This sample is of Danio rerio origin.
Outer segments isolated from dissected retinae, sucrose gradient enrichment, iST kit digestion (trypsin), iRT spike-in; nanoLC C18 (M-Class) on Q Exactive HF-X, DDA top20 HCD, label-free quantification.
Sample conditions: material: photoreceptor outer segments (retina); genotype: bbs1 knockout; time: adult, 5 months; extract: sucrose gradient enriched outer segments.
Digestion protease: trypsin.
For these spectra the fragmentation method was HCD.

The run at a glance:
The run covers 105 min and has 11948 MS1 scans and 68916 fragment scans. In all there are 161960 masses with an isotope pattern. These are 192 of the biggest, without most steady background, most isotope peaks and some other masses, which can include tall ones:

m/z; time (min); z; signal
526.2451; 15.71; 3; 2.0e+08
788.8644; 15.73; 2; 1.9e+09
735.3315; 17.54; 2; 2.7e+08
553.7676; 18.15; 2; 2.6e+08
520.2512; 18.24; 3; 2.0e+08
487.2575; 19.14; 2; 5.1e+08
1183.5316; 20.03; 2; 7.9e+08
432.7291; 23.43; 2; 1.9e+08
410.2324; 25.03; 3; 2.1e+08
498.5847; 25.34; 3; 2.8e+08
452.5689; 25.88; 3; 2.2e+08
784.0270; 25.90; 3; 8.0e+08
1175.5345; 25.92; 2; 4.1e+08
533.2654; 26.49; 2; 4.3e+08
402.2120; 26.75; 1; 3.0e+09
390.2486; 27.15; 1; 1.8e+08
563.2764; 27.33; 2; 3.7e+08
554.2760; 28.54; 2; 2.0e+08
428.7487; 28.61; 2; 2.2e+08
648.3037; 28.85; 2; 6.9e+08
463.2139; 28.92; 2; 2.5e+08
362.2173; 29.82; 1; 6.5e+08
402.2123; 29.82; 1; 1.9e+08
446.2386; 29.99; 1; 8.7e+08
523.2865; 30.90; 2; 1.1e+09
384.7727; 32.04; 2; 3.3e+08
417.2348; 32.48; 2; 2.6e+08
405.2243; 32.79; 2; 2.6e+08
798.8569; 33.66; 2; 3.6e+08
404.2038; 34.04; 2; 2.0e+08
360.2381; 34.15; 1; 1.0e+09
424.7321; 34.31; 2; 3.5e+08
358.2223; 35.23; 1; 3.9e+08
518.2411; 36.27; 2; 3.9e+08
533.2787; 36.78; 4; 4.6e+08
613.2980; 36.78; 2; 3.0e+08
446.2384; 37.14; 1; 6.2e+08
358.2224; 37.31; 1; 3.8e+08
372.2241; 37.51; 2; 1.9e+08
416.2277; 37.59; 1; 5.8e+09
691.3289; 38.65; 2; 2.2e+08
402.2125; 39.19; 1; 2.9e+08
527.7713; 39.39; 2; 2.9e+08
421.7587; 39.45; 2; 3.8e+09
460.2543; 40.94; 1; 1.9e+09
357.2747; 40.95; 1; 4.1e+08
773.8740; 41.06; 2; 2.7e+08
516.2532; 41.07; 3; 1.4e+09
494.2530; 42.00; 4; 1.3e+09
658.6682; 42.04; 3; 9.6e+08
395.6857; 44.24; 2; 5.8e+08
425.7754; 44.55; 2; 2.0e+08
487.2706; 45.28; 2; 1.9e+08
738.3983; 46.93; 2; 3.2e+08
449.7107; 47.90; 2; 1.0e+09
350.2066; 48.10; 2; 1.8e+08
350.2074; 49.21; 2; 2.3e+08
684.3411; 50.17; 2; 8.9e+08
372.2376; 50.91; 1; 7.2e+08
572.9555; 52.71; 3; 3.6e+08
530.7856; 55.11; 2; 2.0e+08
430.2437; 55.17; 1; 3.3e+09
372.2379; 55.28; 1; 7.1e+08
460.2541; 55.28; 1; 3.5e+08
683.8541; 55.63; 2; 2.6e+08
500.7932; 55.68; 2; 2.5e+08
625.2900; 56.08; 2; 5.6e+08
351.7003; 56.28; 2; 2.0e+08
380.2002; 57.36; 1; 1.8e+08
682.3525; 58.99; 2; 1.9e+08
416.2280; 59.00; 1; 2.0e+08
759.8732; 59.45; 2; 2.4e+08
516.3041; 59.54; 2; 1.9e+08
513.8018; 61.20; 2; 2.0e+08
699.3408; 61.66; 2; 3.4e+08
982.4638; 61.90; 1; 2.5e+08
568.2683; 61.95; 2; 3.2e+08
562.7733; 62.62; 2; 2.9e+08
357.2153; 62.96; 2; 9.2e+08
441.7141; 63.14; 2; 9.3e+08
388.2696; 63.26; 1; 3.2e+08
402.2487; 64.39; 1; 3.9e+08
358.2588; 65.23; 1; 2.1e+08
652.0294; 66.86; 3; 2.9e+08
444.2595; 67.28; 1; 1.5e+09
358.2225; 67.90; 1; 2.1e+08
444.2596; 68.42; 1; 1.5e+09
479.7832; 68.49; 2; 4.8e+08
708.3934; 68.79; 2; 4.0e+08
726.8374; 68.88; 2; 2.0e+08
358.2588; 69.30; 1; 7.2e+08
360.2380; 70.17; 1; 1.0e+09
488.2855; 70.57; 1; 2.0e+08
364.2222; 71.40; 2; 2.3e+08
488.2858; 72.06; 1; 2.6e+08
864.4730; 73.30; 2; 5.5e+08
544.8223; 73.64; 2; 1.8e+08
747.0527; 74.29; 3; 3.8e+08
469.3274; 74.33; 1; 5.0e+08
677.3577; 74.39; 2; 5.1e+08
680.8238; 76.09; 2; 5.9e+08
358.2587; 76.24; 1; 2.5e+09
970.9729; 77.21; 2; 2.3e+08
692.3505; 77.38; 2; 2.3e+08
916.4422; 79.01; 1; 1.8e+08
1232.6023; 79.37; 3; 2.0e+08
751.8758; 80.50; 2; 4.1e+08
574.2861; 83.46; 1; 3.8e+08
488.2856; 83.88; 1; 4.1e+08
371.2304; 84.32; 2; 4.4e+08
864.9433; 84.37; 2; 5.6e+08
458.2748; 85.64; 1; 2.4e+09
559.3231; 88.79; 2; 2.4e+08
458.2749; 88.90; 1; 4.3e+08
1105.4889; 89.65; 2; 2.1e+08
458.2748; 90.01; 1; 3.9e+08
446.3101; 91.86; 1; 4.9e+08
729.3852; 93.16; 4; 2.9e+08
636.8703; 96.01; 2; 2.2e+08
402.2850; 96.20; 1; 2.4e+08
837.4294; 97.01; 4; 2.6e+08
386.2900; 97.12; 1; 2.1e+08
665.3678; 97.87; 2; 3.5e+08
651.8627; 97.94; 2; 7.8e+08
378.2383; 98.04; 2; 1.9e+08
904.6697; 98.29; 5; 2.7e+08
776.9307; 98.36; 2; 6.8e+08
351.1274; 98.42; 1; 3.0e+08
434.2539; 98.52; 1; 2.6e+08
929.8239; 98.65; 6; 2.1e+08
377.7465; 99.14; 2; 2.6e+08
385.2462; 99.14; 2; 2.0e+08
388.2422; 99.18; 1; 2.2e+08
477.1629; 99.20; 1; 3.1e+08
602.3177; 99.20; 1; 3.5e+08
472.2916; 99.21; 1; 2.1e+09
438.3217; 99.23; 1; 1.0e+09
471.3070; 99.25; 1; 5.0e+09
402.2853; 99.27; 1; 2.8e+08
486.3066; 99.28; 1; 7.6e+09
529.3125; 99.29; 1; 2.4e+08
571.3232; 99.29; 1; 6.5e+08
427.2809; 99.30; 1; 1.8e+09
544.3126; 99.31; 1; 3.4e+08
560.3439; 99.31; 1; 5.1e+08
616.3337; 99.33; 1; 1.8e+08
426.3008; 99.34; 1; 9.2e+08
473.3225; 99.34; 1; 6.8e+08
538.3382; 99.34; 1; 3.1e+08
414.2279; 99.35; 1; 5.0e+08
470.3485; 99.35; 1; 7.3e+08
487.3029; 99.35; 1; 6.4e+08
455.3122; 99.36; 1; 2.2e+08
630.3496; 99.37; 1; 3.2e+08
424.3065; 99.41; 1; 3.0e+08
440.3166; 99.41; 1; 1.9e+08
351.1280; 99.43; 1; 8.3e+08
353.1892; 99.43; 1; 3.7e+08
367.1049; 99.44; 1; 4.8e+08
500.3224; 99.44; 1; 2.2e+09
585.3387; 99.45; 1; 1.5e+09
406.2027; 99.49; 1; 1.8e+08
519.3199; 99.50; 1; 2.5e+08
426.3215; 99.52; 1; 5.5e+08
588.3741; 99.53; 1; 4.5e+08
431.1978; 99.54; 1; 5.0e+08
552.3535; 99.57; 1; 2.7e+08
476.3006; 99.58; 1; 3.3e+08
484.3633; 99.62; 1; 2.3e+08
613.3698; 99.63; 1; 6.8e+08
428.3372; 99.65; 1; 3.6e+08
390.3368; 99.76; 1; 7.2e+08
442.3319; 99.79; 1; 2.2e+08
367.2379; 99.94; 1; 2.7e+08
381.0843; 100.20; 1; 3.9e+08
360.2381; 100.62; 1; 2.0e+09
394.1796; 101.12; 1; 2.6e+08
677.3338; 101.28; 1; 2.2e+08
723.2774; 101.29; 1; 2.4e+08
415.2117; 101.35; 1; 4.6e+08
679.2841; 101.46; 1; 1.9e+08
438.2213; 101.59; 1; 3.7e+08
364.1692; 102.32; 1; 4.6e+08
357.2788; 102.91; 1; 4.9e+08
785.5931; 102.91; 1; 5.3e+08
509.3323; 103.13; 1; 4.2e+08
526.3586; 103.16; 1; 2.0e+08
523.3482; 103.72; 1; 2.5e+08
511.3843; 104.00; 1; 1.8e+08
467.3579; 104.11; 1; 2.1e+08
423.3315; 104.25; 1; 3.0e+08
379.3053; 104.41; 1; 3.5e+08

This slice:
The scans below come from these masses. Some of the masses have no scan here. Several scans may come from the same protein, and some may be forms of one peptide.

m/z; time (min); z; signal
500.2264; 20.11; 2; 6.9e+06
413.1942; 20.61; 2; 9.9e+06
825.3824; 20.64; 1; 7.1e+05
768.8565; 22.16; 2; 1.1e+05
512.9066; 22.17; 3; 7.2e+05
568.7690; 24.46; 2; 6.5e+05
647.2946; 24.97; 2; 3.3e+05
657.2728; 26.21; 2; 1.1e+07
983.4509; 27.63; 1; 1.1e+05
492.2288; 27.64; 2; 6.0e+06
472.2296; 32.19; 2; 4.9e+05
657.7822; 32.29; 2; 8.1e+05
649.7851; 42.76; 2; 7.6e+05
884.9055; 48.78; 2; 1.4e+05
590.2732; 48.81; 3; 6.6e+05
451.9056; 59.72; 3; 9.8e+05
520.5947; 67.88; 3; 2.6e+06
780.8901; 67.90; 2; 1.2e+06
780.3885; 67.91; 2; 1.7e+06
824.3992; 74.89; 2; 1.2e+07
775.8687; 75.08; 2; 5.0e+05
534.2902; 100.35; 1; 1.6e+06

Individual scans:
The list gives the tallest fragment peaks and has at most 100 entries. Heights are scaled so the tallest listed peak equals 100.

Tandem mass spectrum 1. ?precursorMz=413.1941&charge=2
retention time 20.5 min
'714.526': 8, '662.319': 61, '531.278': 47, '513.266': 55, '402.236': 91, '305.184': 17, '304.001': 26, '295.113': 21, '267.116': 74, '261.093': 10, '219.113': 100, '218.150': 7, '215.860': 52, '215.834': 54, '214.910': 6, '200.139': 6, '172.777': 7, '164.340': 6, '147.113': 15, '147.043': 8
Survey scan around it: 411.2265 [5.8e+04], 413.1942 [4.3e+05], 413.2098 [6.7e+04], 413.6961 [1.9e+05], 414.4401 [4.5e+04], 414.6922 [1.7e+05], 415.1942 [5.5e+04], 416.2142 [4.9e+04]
Call: YMEPSAK (0.99)
Interpreted peaks: {"402.236": "y4", "267.116": "a2", "662.319": "y6", "513.266": "y5-H2O", "531.278": "y5", "295.113": "b2", "305.184": "y3", "147.113": "y1", "261.093": "internal ME", "218.150": "y2", "200.139": "y2-H2O"}

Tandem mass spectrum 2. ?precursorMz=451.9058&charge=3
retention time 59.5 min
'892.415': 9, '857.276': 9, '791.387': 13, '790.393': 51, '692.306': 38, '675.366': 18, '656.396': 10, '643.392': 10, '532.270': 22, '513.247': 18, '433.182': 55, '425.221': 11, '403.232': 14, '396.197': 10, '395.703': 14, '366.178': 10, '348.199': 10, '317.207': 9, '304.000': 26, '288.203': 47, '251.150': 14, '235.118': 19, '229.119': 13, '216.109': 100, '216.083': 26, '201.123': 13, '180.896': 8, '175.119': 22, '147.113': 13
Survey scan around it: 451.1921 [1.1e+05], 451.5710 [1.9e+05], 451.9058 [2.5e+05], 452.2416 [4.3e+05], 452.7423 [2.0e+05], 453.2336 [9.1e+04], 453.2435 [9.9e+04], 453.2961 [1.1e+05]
Call: LPHITVC(cam)EDLR via the M+1 peak (0.99)
Interpreted peaks: {"288.203": "y2", "692.306": "y5", "532.270": "y4", "175.119": "y1", "403.232": "y3", "791.387": "y6", "396.197": "y6 2+", "643.392": "b6-H2O", "348.199": "b3", "892.415": "y7"}

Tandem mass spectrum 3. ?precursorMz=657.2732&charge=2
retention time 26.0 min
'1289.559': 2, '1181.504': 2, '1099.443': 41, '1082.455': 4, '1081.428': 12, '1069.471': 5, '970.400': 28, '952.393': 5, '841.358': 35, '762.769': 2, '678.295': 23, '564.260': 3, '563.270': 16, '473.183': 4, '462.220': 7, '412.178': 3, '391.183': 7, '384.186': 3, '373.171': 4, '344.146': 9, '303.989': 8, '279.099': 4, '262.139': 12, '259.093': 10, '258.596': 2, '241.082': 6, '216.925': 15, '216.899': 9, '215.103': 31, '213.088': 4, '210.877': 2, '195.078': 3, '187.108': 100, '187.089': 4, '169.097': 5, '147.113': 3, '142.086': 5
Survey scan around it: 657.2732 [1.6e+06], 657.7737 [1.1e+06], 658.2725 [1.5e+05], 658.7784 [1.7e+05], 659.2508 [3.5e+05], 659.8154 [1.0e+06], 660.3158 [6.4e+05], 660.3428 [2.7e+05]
Call: DVEEYDTAEDK (0.99)
Interpreted peaks: {"187.108": "a2", "1099.443": "y9", "841.358": "y7", "215.103": "b2", "970.400": "y8", "678.295": "y6", "563.270": "y5", "1081.428": "y9-H2O", "262.139": "y2", "259.093": "internal EE", "344.146": "b3", "462.220": "y4", "391.183": "y3", "241.082": "internal EE-H2O", "952.393": "y8-H2O", "373.171": "y3-H2O", "279.099": "internal YD", "473.183": "b4", "412.178": "y7-H2O 2+", "147.113": "y1"}

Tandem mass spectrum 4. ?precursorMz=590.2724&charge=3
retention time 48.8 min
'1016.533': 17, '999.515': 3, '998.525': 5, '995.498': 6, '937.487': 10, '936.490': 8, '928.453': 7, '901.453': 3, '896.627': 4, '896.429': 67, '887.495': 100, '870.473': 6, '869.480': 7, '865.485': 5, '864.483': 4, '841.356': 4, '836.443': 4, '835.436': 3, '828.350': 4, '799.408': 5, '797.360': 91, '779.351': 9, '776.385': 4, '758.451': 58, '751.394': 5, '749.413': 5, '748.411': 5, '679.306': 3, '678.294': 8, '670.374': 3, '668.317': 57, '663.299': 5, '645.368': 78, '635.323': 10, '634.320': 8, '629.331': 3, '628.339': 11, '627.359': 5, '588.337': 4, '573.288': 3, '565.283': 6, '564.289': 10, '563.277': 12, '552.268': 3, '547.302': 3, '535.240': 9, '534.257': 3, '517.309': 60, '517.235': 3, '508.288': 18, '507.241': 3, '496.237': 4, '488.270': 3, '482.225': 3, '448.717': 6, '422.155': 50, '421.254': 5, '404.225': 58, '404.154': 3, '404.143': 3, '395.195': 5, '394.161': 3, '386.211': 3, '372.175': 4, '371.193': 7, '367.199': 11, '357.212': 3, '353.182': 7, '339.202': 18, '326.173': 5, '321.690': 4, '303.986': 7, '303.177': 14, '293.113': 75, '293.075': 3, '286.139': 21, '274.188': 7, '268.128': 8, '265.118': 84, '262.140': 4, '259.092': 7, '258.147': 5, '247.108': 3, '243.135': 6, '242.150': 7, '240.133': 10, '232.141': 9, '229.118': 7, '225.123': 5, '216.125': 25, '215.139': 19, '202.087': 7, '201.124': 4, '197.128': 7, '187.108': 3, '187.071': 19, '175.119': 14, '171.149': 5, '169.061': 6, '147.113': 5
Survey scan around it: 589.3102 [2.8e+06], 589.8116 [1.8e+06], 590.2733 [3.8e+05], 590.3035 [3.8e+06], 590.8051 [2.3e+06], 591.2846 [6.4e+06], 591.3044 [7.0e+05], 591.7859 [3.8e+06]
Compared with scan 3, the neutral mass is about 455.26 Da heavier. Shared peaks include scan 3's y1, y2, y6 and y7. Shifted by that mass: scan 3's b3 to 799.408 (b6 here), b4 to 928.453 (b7 here).
Call: LWRDVEEYDTAEDK (0.90)
Interpreted peaks: {"678.294": "y6", "928.453": "b7", "799.408": "b6", "147.113": "y1", "841.356": "y7", "262.140": "y2"}
Likely interfering peptide: YEELQITAGR, 2+, precursor 590.30. Ions: y1 175.119, y2 232.141, b2 293.113, y3 303.177, y4 404.225, b3 422.155, y5 517.309, b4 535.240, y6 645.368, b5 663.299, y7 758.451, b6 776.385, y8 887.495, y9 1016.533

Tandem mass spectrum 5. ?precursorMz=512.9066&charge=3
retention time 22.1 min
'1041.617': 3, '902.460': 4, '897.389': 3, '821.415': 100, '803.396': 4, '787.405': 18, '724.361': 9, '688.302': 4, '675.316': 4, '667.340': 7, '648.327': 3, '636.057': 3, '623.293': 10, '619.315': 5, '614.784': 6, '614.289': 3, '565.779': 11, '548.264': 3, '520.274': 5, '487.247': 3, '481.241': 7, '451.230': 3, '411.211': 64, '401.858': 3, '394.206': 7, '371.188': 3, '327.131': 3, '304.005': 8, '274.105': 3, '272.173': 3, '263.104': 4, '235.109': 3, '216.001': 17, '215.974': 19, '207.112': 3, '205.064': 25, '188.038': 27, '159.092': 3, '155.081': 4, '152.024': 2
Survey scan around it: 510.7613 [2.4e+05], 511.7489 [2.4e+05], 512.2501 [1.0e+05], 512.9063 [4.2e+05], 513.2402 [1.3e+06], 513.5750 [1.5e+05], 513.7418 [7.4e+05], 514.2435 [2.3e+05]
Call: GSFDGTANPASNRDK (0.90)
Interpreted peaks: {"787.405": "y7", "565.779": "y11 2+", "623.293": "y12 2+", "394.206": "y7 2+", "614.784": "y12-NH3 2+", "619.315": "y5", "451.230": "y8 2+", "614.289": "y12-H2O 2+"}

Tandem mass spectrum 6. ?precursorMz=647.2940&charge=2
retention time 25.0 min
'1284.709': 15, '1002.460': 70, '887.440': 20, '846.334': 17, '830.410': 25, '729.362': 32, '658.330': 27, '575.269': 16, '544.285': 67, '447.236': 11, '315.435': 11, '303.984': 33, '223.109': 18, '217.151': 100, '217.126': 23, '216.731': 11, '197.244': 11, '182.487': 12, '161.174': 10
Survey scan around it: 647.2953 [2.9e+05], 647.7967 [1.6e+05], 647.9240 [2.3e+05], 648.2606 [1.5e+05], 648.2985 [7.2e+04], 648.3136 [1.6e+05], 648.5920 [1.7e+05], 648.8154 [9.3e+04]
Call: GSFDGTANPASNR (0.99)
Interpreted peaks: {"1002.460": "y10", "544.285": "y5", "729.362": "y7", "658.330": "y6", "830.410": "y8", "887.440": "y9", "575.269": "y11 2+", "447.236": "y4"}

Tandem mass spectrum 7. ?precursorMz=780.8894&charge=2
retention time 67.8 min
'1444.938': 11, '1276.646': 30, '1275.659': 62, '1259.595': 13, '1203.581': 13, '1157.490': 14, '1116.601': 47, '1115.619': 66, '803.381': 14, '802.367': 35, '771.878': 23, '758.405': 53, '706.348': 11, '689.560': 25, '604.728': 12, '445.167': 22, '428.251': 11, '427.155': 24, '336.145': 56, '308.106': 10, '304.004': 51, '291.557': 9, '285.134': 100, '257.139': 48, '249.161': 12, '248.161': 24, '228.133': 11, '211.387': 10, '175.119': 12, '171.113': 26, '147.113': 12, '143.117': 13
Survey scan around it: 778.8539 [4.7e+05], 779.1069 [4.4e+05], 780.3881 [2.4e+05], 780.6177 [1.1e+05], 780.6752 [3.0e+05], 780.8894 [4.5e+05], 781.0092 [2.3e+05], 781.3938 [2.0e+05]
Call: HFC(cam)PFLPENGITK via the M+1 peak (0.90)
Interpreted peaks: {"285.134": "b2", "1115.619": "y10", "1275.659": "y11", "758.405": "y7", "257.139": "a2", "802.367": "b6", "171.113": "internal GI", "427.155": "b3-H2O", "248.161": "y2", "771.878": "parent-NH3 2+", "445.167": "b3", "143.117": "internal GI-CO", "147.113": "y1", "308.106": "internal FC(cam)"}

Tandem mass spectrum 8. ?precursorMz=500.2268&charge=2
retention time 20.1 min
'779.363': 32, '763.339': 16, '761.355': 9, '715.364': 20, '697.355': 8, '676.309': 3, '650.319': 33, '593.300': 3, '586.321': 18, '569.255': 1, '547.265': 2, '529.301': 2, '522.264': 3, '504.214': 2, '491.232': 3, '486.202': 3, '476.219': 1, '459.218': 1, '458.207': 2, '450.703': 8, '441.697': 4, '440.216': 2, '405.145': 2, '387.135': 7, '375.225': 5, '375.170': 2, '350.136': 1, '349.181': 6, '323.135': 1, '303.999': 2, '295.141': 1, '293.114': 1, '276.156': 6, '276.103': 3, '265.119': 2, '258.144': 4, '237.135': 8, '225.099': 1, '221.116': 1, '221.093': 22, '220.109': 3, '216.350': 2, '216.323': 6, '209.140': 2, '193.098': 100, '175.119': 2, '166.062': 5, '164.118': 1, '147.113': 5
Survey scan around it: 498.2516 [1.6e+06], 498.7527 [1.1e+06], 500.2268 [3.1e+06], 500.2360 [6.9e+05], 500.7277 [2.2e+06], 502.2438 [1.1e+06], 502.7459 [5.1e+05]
Call: GYEGAM(ox)VEK (0.99)
Interpreted peaks: {"193.098": "a2", "650.319": "y6", "779.363": "y7", "221.093": "b2", "715.364": "y7-CH4SO", "586.321": "y6-CH4SO", "761.355": "y7-H2O", "276.156": "y2", "375.225": "y3", "147.113": "y1", "258.144": "y2-H2O", "593.300": "y5", "276.103": "internal GAM(ox)", "522.264": "y4", "265.119": "internal YE-CO", "375.170": "internal GAM(ox)V", "529.301": "y5-CH4SO", "405.145": "internal EGAM(ox)", "293.114": "internal YE", "350.136": "b3"}

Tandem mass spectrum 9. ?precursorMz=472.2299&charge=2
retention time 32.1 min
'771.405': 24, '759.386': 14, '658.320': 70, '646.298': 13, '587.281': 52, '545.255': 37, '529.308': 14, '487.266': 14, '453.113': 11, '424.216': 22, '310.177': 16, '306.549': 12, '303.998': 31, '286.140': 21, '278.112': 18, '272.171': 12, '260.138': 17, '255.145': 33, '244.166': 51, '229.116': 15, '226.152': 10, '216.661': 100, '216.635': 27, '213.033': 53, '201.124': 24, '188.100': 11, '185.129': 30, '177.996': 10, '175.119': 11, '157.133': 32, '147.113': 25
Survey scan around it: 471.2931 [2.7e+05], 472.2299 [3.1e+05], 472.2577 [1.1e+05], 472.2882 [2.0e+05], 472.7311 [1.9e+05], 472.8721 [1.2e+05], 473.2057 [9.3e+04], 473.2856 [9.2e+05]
Call: GDLAYNYK (0.99)
Interpreted peaks: {"658.320": "y5", "587.281": "y4", "147.113": "y1", "771.405": "y6", "424.216": "y3", "286.140": "b3", "310.177": "y2"}

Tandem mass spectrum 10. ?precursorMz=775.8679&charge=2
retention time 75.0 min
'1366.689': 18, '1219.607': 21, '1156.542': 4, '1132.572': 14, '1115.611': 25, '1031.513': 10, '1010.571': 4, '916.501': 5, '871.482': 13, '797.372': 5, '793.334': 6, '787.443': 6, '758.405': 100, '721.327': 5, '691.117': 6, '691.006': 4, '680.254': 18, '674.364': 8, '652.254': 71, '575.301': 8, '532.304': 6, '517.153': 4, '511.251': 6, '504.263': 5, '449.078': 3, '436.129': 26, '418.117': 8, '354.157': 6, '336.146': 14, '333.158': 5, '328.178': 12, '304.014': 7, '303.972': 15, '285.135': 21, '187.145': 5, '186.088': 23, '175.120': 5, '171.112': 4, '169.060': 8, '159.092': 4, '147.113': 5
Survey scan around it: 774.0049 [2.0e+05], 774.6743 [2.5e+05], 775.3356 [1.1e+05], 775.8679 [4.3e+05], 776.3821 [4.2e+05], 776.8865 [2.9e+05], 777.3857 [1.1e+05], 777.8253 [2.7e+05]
Call: HFC(triox)PFLPENGITK (0.90)
Interpreted peaks: {"758.405": "y7", "652.254": "a5", "436.129": "b3", "1115.611": "y10", "285.135": "b2", "680.254": "b5", "871.482": "y8", "418.117": "b3-H2O", "532.304": "y5", "511.251": "internal PENGI", "793.334": "b6", "147.113": "y1", "171.112": "internal GI"}

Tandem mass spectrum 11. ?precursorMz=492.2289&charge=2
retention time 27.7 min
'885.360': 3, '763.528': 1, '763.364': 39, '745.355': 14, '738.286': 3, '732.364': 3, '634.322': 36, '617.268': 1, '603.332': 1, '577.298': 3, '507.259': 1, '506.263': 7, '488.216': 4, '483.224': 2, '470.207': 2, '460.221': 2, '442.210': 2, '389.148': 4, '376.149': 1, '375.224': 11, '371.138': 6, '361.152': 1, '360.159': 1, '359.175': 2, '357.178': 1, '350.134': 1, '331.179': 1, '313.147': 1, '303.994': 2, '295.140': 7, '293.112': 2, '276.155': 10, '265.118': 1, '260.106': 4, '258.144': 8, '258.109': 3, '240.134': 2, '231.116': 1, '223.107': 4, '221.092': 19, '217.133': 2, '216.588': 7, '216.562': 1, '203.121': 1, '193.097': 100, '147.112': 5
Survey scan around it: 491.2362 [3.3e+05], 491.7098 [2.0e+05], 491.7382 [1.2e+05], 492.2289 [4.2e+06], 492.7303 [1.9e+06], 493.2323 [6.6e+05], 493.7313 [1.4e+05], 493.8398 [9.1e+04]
Compared with scan 8, this peptide measures about 16.00 Da lighter. The peaks in common include that scan's b2, b3, y1, y2 and y3. Shifted by that mass: scan 8's y4 to 506.263, y5 to 577.298, y6 to 634.322, y7 to 763.364.
Call: GYEGAMVEK (0.99)
Interpreted peaks: {"193.097": "a2", "763.364": "y7", "634.322": "y6", "221.092": "b2", "745.355": "y7-H2O", "375.224": "y3", "276.155": "y2", "258.144": "y2-H2O", "506.263": "y4", "147.112": "y1", "389.148": "b4-H2O", "260.106": "internal GAM", "577.298": "y5", "258.109": "internal EGA", "359.175": "internal GAMV", "483.224": "parent-H2O 2+", "293.112": "internal YE", "265.118": "internal YE-CO", "203.121": "internal MV-CO", "350.134": "b3", "231.116": "internal MV", "360.159": "internal MVE"}

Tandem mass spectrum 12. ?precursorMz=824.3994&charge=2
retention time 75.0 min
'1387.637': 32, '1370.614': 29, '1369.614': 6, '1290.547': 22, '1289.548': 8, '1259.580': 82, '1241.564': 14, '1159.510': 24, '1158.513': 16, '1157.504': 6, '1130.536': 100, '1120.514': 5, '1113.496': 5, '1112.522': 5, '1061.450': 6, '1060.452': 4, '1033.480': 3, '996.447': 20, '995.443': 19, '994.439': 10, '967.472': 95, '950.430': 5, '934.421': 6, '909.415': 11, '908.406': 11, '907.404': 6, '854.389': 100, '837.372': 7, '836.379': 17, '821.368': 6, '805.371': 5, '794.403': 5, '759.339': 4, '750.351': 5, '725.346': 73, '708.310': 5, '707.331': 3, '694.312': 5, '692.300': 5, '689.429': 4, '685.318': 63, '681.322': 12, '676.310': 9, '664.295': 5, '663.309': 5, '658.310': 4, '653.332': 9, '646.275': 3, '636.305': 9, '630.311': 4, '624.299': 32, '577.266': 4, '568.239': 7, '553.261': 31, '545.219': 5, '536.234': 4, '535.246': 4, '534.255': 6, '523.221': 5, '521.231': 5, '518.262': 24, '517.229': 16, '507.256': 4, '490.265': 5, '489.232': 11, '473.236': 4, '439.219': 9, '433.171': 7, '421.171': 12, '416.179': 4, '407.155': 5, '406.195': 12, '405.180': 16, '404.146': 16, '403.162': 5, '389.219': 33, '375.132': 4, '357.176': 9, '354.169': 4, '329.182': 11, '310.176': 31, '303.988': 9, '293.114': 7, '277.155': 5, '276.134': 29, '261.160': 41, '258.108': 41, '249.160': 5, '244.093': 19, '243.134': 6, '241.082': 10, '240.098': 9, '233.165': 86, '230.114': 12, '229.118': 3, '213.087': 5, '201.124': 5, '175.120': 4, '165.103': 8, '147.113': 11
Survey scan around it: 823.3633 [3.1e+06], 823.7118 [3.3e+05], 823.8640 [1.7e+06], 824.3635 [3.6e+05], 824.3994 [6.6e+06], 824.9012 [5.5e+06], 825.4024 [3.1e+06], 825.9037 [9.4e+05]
Call: LFQEYLETANEYK (0.99)
Interpreted peaks: {"854.389": "y7", "1130.536": "y9", "967.472": "y8", "233.165": "a2", "1259.580": "y10", "725.346": "y6", "685.318": "y11-H2O 2+", "258.108": "internal QE", "261.160": "b2", "389.219": "b3", "624.299": "y5", "1387.637": "y11", "310.176": "y2", "553.261": "y4", "1370.614": "y11-NH3", "276.134": "internal FQ", "518.262": "b4", "836.379": "y7-H2O", "405.180": "internal FQE", "1241.564": "y10-H2O", "681.322": "b5", "421.171": "internal QEY", "406.195": "internal EYL", "230.114": "internal QE-CO", "147.113": "y1", "240.098": "internal QE-H2O", "653.332": "a5", "439.219": "y3", "293.114": "internal EY", "568.239": "internal FQEY", "243.134": "internal LE", "534.255": "internal QEYL", "407.155": "internal NEY", "794.403": "b6", "664.295": "b5-NH3", "403.162": "internal QEY-H2O", "1112.522": "y9-H2O", "249.160": "internal YL-CO", "663.309": "b5-H2O", "277.155": "internal YL", "490.265": "a4", "416.179": "internal ETAN", "536.234": "y4-NH3", "759.339": "y12-NH3 2+", "354.169": "y6-H2O 2+", "535.246": "y4-H2O", "707.331": "y6-H2O"}
Likely interfering peptide: GADIMYSGTIDC(cam)WR, 2+, precursor 822.86. Ions: y1 175.120, b3 244.093, b4 357.176, y3 521.231, y7 907.404, y8 994.439, y9 1157.504

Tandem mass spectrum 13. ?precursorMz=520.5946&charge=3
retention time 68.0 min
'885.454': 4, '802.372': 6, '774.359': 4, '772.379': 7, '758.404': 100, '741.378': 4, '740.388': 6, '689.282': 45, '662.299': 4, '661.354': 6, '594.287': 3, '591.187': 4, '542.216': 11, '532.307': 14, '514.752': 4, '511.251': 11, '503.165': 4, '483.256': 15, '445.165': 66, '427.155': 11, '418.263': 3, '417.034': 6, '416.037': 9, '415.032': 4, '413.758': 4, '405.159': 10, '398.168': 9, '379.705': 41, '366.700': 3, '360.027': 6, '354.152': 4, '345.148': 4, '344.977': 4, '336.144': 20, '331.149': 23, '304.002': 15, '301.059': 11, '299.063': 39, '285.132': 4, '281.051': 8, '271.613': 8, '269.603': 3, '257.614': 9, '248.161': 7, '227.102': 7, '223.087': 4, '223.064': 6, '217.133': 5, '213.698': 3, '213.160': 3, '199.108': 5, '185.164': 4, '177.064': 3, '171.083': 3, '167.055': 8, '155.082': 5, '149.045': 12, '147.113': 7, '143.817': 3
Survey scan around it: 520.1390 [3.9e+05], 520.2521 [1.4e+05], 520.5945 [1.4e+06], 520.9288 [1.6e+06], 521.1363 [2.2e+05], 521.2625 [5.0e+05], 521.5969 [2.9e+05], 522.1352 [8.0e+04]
Compared with scan 10, the neutral mass is about 9.04 Da heavier. Shared peaks include scan 10's b2, y1, y5 and y7. Moved by the same mass: that scan's b3 to 445.165, b5 to 689.282, b6 to 802.372.
Call: HFC(cam)PFLPENGITK (0.99)
Interpreted peaks: {"758.404": "y7", "445.165": "b3", "689.282": "b5", "379.705": "y7 2+", "336.144": "b5-H2O 2+", "532.307": "y5", "511.251": "internal PENGI", "427.155": "b3-H2O", "542.216": "b4", "405.159": "internal FC(cam)P", "398.168": "internal PENG", "271.613": "b4 2+", "147.113": "y1", "227.102": "internal PE", "248.161": "y2", "740.388": "y7-H2O", "802.372": "b6", "661.354": "y6", "199.108": "internal PE-CO", "285.132": "b2", "345.148": "b5 2+", "741.378": "y7-NH3", "223.087": "b3 2+", "418.263": "y4"}

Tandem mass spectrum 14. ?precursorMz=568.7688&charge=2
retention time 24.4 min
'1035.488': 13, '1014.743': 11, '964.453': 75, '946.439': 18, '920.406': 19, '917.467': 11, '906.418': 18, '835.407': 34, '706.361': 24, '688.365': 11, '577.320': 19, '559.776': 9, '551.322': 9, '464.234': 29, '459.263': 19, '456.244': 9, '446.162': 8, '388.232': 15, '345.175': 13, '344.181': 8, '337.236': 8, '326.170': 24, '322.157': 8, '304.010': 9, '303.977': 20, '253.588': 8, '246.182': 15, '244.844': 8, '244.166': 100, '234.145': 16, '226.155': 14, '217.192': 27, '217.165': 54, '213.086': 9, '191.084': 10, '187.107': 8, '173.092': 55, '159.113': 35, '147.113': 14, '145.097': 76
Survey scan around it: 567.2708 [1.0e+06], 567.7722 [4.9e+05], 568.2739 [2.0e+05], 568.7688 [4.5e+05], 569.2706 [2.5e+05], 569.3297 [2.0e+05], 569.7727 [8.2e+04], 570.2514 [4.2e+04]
Call: TAEEELTESK (0.99)
Interpreted peaks: {"145.097": "a2", "964.453": "y8", "173.092": "b2", "835.407": "y7", "464.234": "y4", "706.361": "y6", "326.170": "internal ELT-H2O", "577.320": "y5", "946.439": "y8-H2O", "234.145": "y2", "147.113": "y1", "1035.488": "y9", "345.175": "y3-H2O", "344.181": "internal ELT"}

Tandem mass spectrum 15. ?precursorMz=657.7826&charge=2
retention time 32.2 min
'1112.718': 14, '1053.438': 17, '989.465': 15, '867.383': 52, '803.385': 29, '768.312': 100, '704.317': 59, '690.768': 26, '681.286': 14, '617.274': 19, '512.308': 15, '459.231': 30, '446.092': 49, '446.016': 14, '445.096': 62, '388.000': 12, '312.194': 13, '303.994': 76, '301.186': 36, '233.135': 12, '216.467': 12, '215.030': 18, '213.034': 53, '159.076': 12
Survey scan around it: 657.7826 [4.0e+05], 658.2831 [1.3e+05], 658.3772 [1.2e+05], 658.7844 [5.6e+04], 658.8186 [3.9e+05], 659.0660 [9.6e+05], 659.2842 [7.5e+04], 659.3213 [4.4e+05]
Call: GGFGEVSAC(cam)QM(ox)R (0.90)
Interpreted peaks: {"768.312": "y6", "704.317": "y6-CH4SO", "867.383": "y7", "803.385": "y7-CH4SO", "1053.438": "y9", "681.286": "y5"}

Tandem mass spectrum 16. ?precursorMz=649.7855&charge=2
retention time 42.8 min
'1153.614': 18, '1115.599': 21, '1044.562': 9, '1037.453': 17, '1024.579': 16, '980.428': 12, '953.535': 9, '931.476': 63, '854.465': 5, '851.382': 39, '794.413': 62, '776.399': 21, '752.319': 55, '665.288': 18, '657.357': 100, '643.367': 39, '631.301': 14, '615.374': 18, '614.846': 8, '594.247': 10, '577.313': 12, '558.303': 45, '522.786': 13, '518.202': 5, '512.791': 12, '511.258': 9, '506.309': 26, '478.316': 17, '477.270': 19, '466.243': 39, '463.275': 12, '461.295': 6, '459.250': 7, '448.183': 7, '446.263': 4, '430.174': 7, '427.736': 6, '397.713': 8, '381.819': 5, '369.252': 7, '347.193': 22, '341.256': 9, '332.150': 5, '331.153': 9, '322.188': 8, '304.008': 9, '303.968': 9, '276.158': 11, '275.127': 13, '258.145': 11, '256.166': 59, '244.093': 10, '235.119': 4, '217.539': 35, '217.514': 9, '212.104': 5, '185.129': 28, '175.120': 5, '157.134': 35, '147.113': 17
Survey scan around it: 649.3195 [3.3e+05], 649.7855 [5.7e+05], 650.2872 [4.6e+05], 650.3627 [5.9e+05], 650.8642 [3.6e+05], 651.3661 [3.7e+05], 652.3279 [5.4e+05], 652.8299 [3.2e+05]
Compared with scan 15, the neutral mass is about 15.99 Da lighter. Shifted by that mass: that scan's y5 to 665.288, y6 to 752.319, y7 to 851.382, y9 to 1037.453.
Call: GGFGEVSAC(cam)QMR (0.90)
Interpreted peaks: {"752.319": "y6", "851.382": "y7", "665.288": "y5", "1037.453": "y9", "980.428": "y8", "594.247": "y4", "448.183": "b5", "430.174": "b5-H2O", "175.120": "y1"}

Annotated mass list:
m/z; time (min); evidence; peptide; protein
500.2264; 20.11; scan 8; GYEGAM(ox)VEK; grk1a
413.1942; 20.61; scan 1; YMEPSAK; grk1a
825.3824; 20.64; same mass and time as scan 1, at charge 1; YMEPSAK; grk1a
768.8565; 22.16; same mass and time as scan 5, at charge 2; GSFDGTANPASNRDK; grk1a
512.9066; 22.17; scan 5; GSFDGTANPASNRDK; grk1a
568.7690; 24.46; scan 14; TAEEELTESK; tmx3b
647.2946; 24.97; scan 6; GSFDGTANPASNR; grk1a
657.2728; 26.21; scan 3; DVEEYDTAEDK; grk1a
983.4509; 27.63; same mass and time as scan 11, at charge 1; GYEGAMVEK; grk1a
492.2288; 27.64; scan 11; GYEGAMVEK; grk1a
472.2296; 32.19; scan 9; GDLAYNYK; tmx3b
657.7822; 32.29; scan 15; GGFGEVSAC(cam)QM(ox)R; grk1a
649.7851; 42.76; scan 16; GGFGEVSAC(cam)QMR; grk1a
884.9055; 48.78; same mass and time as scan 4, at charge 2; LWRDVEEYDTAEDK; grk1a
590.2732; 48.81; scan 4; LWRDVEEYDTAEDK; grk1a
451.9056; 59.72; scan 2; LPHITVC(cam)EDLR via the M+1 peak; grk1a
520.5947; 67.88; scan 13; HFC(cam)PFLPENGITK; grk1a
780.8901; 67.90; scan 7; HFC(cam)PFLPENGITK via the M+1 peak; grk1a
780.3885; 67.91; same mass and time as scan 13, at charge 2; HFC(cam)PFLPENGITK; grk1a
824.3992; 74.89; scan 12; LFQEYLETANEYK; grk1a
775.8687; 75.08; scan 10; HFC(triox)PFLPENGITK; grk1a
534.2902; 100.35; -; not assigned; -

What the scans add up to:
- Scans 1, 2, 3, 4, 5, 6, 7, 8, 10, 11, 12, 13, 15 and 16: 10 peptides of G protein-coupled receptor kinase (grk1a, Q1XHM0). These scans cover residues 20-34, 42-52, 72-84, 89-102, 115-134, 200-211 and 232-240 of its 563 residues.
- Scans 9 and 14: 2 peptides of Protein disulfide-isomerase TMX3 isoform X2 (tmx3b, A0AC58IQI6). These scans cover residues 100-107 and 429-438 of its 486 residues.